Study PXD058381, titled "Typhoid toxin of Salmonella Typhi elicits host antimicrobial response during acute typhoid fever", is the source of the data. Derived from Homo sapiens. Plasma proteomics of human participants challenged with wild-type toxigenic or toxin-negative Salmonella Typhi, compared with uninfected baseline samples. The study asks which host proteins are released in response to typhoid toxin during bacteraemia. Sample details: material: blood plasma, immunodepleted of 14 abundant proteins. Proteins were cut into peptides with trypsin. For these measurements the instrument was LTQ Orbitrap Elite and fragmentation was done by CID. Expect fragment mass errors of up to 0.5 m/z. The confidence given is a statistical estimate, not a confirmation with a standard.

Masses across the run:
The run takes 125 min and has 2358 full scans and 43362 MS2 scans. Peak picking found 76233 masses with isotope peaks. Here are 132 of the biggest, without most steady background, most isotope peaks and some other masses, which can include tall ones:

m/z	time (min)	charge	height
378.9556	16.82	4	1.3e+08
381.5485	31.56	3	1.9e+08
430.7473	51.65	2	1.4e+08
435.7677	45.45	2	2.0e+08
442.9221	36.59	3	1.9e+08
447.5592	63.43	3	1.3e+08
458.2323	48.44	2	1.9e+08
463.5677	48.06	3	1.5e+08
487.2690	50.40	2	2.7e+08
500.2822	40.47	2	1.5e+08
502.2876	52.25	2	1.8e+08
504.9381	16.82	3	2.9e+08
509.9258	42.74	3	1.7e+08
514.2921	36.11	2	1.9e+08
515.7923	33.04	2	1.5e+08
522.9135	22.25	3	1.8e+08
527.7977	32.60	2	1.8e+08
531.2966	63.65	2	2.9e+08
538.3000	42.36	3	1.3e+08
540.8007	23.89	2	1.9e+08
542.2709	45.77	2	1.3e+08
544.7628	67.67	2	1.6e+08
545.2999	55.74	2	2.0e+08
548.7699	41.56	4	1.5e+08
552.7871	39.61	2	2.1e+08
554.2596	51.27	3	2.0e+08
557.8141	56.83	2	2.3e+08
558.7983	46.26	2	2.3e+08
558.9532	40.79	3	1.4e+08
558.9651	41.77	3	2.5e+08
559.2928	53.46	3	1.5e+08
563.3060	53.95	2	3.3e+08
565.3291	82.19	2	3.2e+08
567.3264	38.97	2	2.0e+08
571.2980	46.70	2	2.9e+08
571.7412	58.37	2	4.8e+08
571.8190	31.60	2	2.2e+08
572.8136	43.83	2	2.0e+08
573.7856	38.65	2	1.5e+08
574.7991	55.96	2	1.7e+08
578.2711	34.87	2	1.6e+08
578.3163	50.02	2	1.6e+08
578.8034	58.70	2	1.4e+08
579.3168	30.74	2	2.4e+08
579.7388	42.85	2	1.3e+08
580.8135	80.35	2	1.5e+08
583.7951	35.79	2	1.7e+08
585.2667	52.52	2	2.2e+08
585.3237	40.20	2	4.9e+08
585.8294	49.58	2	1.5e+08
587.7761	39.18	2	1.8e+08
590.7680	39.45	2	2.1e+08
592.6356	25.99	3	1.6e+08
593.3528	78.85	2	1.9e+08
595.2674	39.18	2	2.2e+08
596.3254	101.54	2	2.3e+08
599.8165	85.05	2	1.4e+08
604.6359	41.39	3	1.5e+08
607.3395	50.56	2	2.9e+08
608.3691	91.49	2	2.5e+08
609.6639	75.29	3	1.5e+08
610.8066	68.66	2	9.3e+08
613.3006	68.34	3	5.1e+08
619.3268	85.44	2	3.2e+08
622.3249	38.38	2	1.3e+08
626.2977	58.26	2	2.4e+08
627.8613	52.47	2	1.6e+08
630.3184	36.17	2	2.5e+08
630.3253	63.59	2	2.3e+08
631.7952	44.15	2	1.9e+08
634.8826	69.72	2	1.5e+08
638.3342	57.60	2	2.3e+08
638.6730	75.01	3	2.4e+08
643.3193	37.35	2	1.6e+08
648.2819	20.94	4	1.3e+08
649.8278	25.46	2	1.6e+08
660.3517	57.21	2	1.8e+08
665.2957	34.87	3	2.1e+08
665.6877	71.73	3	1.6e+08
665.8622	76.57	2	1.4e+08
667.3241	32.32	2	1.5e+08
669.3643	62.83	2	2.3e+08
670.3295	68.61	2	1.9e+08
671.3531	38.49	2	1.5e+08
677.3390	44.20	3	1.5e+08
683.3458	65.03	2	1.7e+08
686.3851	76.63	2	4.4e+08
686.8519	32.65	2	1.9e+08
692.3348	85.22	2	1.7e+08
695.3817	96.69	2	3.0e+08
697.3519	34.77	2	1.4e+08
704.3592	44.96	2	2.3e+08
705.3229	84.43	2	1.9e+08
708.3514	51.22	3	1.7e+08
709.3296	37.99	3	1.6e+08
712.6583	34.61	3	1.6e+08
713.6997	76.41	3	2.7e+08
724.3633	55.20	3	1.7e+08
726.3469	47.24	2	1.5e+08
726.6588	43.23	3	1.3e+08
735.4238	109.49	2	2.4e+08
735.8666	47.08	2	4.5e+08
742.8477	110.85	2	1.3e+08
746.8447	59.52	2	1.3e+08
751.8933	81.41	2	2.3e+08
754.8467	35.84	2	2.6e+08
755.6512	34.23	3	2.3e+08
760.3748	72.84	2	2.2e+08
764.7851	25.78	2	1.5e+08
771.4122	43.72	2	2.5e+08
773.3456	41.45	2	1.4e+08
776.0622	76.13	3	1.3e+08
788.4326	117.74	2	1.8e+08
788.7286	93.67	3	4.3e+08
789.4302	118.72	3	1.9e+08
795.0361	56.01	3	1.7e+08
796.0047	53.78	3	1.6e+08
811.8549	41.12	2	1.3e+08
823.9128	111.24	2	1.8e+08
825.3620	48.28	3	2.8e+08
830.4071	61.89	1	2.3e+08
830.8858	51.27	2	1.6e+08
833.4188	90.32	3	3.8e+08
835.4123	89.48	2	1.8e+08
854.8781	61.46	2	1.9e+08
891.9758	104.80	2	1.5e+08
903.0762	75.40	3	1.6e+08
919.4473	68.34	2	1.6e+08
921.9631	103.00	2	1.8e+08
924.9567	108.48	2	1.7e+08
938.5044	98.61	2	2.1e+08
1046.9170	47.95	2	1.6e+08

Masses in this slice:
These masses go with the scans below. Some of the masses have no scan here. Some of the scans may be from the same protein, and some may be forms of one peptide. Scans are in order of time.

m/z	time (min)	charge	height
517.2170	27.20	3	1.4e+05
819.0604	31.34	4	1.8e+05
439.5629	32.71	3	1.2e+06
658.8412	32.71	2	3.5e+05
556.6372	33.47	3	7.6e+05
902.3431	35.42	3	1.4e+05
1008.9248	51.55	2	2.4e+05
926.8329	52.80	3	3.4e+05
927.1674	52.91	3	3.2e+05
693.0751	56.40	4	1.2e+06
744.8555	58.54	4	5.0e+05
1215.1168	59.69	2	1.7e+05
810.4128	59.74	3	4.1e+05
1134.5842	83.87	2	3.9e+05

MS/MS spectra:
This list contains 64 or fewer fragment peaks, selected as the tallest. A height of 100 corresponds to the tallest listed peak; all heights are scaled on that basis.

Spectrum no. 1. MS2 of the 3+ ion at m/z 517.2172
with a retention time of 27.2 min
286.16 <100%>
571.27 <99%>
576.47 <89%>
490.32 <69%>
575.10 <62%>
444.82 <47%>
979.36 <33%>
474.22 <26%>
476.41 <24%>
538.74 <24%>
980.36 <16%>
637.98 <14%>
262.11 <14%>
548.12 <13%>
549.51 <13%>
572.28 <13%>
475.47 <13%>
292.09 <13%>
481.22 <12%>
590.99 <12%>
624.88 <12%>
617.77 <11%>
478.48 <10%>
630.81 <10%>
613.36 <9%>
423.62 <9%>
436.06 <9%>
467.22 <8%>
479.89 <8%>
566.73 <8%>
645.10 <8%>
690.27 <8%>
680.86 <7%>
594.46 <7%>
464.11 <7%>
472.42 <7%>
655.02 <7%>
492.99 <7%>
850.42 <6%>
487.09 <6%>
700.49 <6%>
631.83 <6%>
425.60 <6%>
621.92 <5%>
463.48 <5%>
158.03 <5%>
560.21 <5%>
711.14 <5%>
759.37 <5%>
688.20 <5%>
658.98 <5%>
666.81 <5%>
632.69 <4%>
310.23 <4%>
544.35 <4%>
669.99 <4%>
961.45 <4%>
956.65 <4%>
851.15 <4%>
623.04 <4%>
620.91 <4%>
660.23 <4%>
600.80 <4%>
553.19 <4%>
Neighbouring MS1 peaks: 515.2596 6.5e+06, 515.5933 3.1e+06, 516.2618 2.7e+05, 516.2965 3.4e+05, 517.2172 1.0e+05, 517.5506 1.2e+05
Peptide candidates:
* KYWN(-17.03)DC(+57.02)EPPDSR, probability 70%
From: Histidine-rich glycoprotein (HRG, P04196), if the peptide is right
Fragment annotation:
ion	m/z
y5^2	286.16
y5	571.27
b7^2	490.32
b4	575.10
b7	979.36
y4	474.22
b8^2	538.74
b7 M+1	980.36
y2	262.11
y5 M+1	572.28
b2	292.09
b7-H2O^2	481.22
b5	690.27
b6	850.42
b6^2	425.60
b11^2	688.20
y5-H2O	553.19

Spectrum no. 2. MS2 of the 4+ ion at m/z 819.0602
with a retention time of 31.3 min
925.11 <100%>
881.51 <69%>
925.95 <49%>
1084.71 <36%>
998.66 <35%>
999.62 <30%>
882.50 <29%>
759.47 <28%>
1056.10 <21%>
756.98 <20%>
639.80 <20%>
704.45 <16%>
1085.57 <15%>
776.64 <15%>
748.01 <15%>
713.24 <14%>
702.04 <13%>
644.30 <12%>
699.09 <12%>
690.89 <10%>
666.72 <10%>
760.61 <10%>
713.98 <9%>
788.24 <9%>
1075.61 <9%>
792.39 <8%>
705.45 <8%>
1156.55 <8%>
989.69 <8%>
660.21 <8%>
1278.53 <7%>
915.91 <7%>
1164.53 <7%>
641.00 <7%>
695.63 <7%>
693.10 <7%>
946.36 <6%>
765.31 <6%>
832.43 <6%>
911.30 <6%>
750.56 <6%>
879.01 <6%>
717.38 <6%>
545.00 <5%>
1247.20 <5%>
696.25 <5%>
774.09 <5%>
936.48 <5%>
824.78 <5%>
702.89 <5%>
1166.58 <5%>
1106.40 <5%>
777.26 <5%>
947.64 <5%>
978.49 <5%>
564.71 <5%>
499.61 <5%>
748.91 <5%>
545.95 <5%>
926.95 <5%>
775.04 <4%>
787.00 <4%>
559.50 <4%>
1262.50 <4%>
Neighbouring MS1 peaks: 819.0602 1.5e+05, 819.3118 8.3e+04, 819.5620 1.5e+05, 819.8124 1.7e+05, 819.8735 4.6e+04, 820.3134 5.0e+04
Peptide candidates:
* LRC(+57.02)N(+0.98)GDNDC(+57.02)GDFSDEDDC(+57.02)ESEPRPPC(+57.02)R, probability 85%
From: Complement component C9 (C9, P02748)
Fragment annotation:
ion	m/z
y15^2	925.11
y14^2	881.51
y18^2	1084.71
y16^2 or y8	998.66
y12^2	759.47
y17^2	1056.10
b13^2	756.98
b11^2	639.80
y17^3 or b12-H2O^2	704.45
y19^3	776.64
b13-H2O^2	748.01
b12^2	713.24
y11^2	702.04
y10^2	644.30
y18-H2O^2	1075.61
b11	1278.53
y19^2	1164.53
b8	946.36
y7	911.30
b15^2	879.01
b6	717.38
b16^2	936.48
b9	1106.40

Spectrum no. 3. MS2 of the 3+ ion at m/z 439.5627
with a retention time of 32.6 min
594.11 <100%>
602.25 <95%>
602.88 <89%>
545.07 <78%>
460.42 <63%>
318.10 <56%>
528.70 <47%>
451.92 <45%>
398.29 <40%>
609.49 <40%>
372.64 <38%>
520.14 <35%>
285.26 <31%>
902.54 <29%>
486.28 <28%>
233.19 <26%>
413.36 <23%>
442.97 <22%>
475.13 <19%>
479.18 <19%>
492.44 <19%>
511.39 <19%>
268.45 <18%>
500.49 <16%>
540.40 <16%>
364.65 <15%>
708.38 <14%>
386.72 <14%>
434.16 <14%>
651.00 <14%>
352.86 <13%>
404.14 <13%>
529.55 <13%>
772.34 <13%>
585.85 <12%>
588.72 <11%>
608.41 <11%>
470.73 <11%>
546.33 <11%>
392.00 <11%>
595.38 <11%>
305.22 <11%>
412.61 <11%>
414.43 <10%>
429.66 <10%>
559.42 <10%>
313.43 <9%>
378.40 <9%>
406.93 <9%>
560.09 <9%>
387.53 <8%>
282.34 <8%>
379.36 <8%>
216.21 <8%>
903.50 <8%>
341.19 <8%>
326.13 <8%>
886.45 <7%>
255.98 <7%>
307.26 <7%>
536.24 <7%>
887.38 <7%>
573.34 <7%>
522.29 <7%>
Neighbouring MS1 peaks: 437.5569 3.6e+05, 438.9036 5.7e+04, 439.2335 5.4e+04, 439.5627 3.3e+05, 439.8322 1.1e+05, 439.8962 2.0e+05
Peptide candidates:
* LFHPNYNINGK, probability 99%
From: Complement factor B (CFB, P00751)
Fragment annotation:
ion	m/z
y10^2	602.25
y5	545.07
y8^2	460.42
y3	318.10
y9^2	528.70
b3	398.29
b5	609.49
a2	233.19
b8^2	500.49
y6	708.38
b6^2	386.72
b6	772.34
b10^2	585.85
b5^2	305.22
b7	886.45

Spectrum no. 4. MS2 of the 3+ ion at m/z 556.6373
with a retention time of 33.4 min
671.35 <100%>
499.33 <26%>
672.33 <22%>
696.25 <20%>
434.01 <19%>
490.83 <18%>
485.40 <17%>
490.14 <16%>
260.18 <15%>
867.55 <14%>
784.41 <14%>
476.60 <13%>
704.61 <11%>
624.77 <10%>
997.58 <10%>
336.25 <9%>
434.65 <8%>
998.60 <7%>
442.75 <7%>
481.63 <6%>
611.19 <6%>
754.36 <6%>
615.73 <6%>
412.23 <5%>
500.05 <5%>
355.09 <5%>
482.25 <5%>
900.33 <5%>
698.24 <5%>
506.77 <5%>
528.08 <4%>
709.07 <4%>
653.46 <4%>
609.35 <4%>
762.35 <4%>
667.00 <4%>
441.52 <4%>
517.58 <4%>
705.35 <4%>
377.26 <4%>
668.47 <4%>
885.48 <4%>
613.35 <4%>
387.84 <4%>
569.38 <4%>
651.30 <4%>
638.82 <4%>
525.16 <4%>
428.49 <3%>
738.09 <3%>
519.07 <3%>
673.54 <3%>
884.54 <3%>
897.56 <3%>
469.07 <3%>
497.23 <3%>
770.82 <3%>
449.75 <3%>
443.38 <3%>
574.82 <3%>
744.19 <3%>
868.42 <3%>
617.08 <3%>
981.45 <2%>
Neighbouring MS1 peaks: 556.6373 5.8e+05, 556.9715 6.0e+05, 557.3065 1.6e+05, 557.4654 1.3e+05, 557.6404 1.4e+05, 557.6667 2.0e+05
Peptide candidates:
* QQQKEELLPAQDIK, probability 85%
From: Complement factor B (CFB, P00751)
Fragment annotation:
ion	m/z
y6	671.35
b8^2	499.33
y6 M+1	672.33
b12-H2O^2 or b12-NH3^2	696.25
y4-H2O or a4	485.40
y2	260.18
y7	784.41
b12^2	704.61
b8	997.58
y6^2	336.25
b8 M+1	998.60
b7^2	442.75
b6-NH3	754.36
b7	884.54
y8	897.56

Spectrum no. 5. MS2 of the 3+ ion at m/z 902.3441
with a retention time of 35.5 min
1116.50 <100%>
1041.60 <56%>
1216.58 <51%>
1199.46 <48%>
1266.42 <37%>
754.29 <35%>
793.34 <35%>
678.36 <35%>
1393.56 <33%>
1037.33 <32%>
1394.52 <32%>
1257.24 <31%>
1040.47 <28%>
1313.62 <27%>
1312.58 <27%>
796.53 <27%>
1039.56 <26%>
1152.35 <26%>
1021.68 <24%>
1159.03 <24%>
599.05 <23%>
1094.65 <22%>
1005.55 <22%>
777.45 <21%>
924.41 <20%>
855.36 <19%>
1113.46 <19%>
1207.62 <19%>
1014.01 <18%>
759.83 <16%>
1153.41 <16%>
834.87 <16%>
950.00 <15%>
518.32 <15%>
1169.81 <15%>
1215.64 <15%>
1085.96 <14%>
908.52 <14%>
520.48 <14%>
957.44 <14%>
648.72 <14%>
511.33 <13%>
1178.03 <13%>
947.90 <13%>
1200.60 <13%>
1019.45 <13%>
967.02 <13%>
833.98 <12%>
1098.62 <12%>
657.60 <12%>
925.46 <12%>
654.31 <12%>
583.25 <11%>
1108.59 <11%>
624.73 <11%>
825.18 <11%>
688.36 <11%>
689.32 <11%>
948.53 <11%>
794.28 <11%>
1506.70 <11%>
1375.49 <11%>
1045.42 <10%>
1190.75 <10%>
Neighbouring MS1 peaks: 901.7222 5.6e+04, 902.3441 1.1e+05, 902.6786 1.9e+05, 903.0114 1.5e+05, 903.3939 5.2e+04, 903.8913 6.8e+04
Peptide candidates:
* HLVC(+57.02)NGDQDC(+57.02)LD(-18.01)GSDEDDC(+57.02)EDVR, probability 75%
* HLVC(+57.02)NGDQDC(+57.02)LDGS(-18.01)DEDDC(+57.02)EDVR, probability 10%
The fragments leave the site open.
From: Complement component C8 alpha chain (C8A, P07357)
Fragment annotation under the best match:
ion	m/z
y18^2	1041.60
b21^2	1216.58
b10	1199.46
b22^2	1266.42
y13^2	754.29
y6	793.34
y5	678.36
y12	1393.56
y8	1037.33
y12 M+1	1394.52
b22-H2O^2	1257.24
b11 M+1	1313.62
b11	1312.58
b9	1039.56
y9	1152.35
b20^2	1159.03
b19^2	1094.65
b18-H2O^2	1005.55
b14^2	777.45
b8	924.41
b21-H2O^2	1207.62
y9 M+1	1153.41
b15^2	834.87
y4	518.32
y7	908.52
b9^2	520.48
y11^2	648.72
b17-H2O^2	947.90
b10 M+1	1200.60
y8-H2O	1019.45
y14^2	833.98
y19^2	1098.62
b8 M+1	925.46
y6 M+1	794.28
y13	1506.70
y12-H2O	1375.49

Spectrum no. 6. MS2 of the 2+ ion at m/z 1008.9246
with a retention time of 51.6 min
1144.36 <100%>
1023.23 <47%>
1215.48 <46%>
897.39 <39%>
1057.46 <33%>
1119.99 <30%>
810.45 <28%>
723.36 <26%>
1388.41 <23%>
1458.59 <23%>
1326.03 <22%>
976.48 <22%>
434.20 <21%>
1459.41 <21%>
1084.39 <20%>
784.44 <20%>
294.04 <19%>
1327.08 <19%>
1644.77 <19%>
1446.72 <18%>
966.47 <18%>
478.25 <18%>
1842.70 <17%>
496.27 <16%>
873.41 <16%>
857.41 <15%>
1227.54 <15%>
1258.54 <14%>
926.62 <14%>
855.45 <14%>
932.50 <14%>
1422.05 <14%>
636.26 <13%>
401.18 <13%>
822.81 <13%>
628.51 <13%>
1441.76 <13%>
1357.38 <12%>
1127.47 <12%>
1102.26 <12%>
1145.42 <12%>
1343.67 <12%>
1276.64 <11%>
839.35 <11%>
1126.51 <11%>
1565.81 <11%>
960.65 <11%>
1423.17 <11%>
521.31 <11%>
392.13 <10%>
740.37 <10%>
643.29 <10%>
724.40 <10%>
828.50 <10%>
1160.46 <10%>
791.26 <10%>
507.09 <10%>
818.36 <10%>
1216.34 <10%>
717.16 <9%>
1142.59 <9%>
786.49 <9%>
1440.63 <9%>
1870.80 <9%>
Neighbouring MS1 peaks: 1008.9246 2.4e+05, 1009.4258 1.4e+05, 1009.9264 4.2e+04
Peptide candidates:
* SGDIWDQASC(+57.02)SSSTTC(+57.02)VR, probability 99%
From: Complement component C8 alpha chain (C8A, P07357)
Fragment annotation:
ion	m/z
y10	1144.36
y11	1215.48
y8	897.39
y9	1057.46
y7	810.45
y6	723.36
y13	1458.59
y3	434.20
y13 M+1	1459.41
b7-H2O	784.44
y14	1644.77
b17	1842.70
b8	873.41
b8-H2O	855.45
y5	636.26
y14^2	822.81
y10-NH3	1127.47
y10 M+1	1145.42
y12	1343.67
y6 M+1	724.40
y11 M+1	1216.34

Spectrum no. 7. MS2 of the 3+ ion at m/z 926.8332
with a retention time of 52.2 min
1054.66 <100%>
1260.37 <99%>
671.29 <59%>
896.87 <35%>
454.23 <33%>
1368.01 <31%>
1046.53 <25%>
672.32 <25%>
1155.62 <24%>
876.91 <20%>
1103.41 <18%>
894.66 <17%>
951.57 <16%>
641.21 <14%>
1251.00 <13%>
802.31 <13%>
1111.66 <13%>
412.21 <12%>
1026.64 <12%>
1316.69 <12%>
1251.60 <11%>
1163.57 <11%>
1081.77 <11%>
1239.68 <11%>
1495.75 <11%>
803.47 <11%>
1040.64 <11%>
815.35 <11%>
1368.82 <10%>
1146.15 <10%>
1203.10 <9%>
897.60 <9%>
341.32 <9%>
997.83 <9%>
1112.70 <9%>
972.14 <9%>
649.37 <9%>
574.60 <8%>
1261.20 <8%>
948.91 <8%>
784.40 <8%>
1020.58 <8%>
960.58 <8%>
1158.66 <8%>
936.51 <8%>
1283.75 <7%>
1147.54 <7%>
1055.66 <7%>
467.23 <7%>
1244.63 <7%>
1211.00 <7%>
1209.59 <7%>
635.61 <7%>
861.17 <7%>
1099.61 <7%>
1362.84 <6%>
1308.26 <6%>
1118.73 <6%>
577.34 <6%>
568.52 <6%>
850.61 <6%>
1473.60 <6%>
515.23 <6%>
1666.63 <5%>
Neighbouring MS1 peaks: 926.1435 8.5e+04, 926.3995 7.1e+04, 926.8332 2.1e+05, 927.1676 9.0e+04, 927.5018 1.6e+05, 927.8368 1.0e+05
Relative to scan 4, this peptide measures about 1110.59 Da heavier. The peaks in common include that scan's y6, y7 and y8. Moved by the same mass, divided by the ion's charge: scan 4's b7^2 to 997.83 (b17^2 here), b8^2 to 1054.66 (b18^2 here), b12^2 to 1260.37 (b22^2 here).
Peptide candidates:
* ALRLPPTTTC(+57.02)QQQKEELLPAQDIK, probability 99%
From: Complement factor B (CFB, P00751)
Fragment annotation:
ion	m/z
b18^2	1054.66
b22^2	1260.37
y6	671.29
b4	454.23
b12	1368.01
y6 M+1	672.32
y10	1155.62
b15^2	876.91
b19^2	1103.41
b9	951.57
b21^3	802.31
b10	1111.66
y9	1026.64
b23^2	1316.69
b22-NH3^2 or b22-H2O^2	1251.60
y20^2	1163.57
b11	1239.68
b13	1495.75
b12 M+1	1368.82
b21^2	1203.10
y8	897.60
b3	341.32
b17^2	997.83
b10 M+1	1112.70
y7	784.40
y11	1283.75
b8	850.61

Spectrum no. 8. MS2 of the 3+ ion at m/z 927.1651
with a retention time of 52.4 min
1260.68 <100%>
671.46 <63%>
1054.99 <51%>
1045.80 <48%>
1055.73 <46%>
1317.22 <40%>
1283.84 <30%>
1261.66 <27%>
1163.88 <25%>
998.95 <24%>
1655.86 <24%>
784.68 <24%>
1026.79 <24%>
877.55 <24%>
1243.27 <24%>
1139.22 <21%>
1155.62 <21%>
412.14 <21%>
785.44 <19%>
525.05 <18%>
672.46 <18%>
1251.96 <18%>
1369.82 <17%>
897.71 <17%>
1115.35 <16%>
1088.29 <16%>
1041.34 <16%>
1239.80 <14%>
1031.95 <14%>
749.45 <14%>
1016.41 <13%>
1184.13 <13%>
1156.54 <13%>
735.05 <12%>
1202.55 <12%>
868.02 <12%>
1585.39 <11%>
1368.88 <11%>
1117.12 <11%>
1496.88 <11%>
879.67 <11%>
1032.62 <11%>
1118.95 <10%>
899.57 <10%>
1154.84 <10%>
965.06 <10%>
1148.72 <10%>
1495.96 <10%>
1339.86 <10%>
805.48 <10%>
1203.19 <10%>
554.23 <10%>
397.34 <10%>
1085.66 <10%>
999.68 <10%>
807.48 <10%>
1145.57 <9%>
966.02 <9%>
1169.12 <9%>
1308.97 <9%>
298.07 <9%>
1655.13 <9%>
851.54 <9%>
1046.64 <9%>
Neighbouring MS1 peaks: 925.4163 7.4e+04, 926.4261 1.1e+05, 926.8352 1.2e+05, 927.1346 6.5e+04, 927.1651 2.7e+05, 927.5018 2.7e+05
Peptide candidates:
* ALRLPPTTTC(+57.02)QQ(+0.98)QKEELLPAQDIK, probability 50%
* ALRLPPTTTC(+57.02)QQQ(+0.98)KEELLPAQDIK, probability 25%
* ALRLPPTTTC(+57.02)Q(+0.98)QQKEELLPAQDIK, probability 20%
The fragments leave the site open.
From: Complement factor B (CFB, P00751)
Fragment annotation under the best match:
ion	m/z
b22^2	1260.68
y6	671.46
b18^2	1054.99
b23^2	1317.22
y11	1283.84
y20^2	1163.88
b17^2	998.95
y7	784.68
y9	1026.79
b15^2	877.55
b20^2	1139.22
y10	1155.62
y6 M+1	672.46
b22-H2O^2	1251.96
y8	897.71
y19^2	1115.35
b11	1239.80
y17^2	1016.41
y10 M+1	1156.54
b12	1368.88
b13	1496.88
y8-H2O	879.67
y20-H2O^2	1154.84
b21^2	1203.19

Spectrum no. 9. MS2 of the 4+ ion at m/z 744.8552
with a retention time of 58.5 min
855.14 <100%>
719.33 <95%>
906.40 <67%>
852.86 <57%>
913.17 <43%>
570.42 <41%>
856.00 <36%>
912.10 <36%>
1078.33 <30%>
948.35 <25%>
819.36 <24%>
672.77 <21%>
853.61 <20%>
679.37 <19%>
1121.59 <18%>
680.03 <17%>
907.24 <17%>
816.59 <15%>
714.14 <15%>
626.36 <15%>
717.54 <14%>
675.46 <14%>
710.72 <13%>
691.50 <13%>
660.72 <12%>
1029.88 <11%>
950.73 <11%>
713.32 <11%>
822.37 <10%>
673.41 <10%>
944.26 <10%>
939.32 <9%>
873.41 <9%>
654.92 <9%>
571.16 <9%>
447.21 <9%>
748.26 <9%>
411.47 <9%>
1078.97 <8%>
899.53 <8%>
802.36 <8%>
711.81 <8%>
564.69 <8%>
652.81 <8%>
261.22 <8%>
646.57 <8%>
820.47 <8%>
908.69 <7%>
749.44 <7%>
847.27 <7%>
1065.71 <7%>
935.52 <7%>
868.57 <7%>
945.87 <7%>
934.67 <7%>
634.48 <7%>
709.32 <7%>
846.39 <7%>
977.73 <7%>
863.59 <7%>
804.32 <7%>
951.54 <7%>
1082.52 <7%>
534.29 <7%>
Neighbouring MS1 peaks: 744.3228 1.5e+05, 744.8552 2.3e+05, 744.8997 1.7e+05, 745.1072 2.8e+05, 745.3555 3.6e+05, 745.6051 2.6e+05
Peptide candidates:
* FLC(+57.02)TGGVSPYADPN(+0.98)TC(+57.02)RGDSGGPLIVHK, probability 70%
* FLC(+57.02)TGGVSPYADPNTC(+57.02)R(+0.98)GDSGGPLIVHK, probability 15%
The fragments leave the site open.
From: Complement factor B (CFB, P00751)
Fragment annotation under the best match:
ion	m/z
y16^2	855.14
y20^3	719.33
y26^3	906.40
y25^3	852.86
y16^3	570.42
y17^2	912.10
y20^2	1078.33
y18^2	948.35
y24^3	819.36
y21^2	1121.59
y19^2	1029.88
b8	822.37
b27^3 or y27^3	944.26
y21^3	748.26
b20^2	1078.97
b2	261.22
b8-H2O	804.32
b10	1082.52

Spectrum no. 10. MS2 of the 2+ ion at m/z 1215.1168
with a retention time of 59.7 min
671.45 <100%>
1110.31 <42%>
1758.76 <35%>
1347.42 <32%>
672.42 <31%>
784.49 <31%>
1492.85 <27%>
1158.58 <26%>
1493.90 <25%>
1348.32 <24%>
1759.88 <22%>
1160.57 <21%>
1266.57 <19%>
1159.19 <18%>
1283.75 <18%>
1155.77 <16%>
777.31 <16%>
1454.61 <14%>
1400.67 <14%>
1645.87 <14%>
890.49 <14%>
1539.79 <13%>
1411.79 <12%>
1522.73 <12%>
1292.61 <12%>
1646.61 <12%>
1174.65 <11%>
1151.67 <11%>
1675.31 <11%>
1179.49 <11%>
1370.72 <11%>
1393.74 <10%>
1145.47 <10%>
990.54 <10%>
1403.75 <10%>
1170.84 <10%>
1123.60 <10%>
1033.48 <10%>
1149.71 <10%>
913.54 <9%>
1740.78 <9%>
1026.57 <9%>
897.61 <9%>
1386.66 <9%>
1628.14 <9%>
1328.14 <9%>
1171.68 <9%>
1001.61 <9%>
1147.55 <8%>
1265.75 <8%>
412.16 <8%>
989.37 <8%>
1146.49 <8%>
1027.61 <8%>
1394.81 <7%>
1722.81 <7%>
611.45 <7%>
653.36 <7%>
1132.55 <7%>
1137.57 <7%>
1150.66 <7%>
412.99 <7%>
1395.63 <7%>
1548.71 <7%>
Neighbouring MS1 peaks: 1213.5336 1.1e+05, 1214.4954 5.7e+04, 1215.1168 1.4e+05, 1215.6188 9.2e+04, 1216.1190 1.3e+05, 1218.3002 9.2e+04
Relative to scan 7, the neutral mass is about 349.26 Da lighter. Shared peaks include scan 7's y6, y7, y8, y9, y10 and y11. Moved by the same mass: scan 7's b11 to 890.49 (b8 here).
Peptide candidates:
* LPPTTTC(+47.98)QQQKEELLPAQDIK, probability 85%
From: Complement factor B (CFB, P00751)
Fragment annotation:
ion	m/z
y6	671.45
y19^2	1110.31
b15	1758.76
y6 M+1	672.42
y7	784.49
y20^2	1158.58
b15 M+1	1759.88
y11	1283.75
y10	1155.77
b14	1645.87
b8	890.49
y13	1539.79
y12	1411.79
y12-H2O	1393.74
a9	990.54
b12	1403.75
b15-H2O	1740.78
y9	1026.57
y8	897.61
b12-NH3	1386.66
b9-NH3	1001.61
y11-H2O	1265.75
b6	611.45
y6-H2O	653.36
y10-H2O	1137.57

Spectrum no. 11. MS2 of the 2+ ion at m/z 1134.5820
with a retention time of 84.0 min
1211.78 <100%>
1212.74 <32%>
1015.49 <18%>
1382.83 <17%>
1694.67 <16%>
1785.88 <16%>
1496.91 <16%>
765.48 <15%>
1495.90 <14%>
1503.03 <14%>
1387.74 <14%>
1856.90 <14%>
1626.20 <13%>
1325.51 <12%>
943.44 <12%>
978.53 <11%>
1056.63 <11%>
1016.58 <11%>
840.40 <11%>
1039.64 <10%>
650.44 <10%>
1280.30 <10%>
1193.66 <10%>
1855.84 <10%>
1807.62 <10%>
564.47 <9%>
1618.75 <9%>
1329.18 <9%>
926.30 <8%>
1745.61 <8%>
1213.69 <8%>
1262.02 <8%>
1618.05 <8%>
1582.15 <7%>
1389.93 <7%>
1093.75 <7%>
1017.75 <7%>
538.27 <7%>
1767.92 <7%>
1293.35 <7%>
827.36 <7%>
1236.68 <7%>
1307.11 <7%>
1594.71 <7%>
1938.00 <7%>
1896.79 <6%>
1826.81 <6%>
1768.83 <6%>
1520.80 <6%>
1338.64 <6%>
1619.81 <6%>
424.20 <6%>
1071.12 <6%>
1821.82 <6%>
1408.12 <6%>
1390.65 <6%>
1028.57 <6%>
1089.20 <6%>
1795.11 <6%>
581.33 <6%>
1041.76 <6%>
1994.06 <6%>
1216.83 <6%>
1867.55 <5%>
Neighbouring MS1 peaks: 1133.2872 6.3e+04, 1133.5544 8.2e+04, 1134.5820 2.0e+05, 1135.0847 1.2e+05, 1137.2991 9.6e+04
Peptide candidates:
* NVVVAC(+57.02)EN(+0.98)GLPVHLDQSIFR, probability 70%
From: Angiogenin (ANG, P03950), if the peptide is right
Fragment annotation:
ion	m/z
y10	1211.78
y10 M+1	1212.74
y8	1015.49
y15	1785.88
y13	1496.91
y6	765.48
y16	1856.90
y14	1626.20
y17^2	978.53
y8 M+1	1016.58
b10-H2O	1039.64
y5	650.44
y10-H2O	1193.66
b15	1618.75
b9-H2O	926.30
y15-H2O	1767.92
b12-NH3	1236.68
y17-H2O	1938.00
b15 M+1	1619.81
b13	1390.65

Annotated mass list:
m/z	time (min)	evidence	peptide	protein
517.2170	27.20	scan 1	KYWN(-17.03)DC(+57.02)EPPDSR (uncertain)	HRG, if the peptide is right
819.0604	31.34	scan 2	LRC(+57.02)N(+0.98)GDNDC(+57.02)GDFSDEDDC(+57.02)ESEPRPPC(+57.02)R	C9
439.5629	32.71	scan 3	LFHPNYNINGK	CFB
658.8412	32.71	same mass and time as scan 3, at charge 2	LFHPNYNINGK	CFB
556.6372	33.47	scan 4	QQQKEELLPAQDIK	CFB
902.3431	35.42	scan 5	HLVC(+57.02)NGDQDC(+57.02)LD(-18.01)GSDEDDC(+57.02)EDVR (site uncertain)	C8A
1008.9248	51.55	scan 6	SGDIWDQASC(+57.02)SSSTTC(+57.02)VR	C8A
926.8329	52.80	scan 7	ALRLPPTTTC(+57.02)QQQKEELLPAQDIK	CFB
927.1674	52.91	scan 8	ALRLPPTTTC(+57.02)QQ(+0.98)QKEELLPAQDIK (site uncertain)	CFB
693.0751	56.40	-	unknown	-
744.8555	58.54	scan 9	FLC(+57.02)TGGVSPYADPN(+0.98)TC(+57.02)RGDSGGPLIVHK (site uncertain)	CFB
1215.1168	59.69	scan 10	LPPTTTC(+47.98)QQQKEELLPAQDIK	CFB
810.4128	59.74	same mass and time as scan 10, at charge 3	LPPTTTC(+47.98)QQQKEELLPAQDIK	CFB
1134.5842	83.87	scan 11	NVVVAC(+57.02)EN(+0.98)GLPVHLDQSIFR (uncertain)	ANG, if the peptide is right

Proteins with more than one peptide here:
- Scans 3, 4, 7, 8, 9 and 10: 5 peptides of Complement factor B (CFB, P00751). These scans cover residues 554-564, 606-629 and 680-707 of its 764 residues.
- Scans 5 and 6: 2 peptides of Complement component C8 alpha chain (C8A, P07357). These scans cover residues 75-92 and 112-134 of its 584 residues.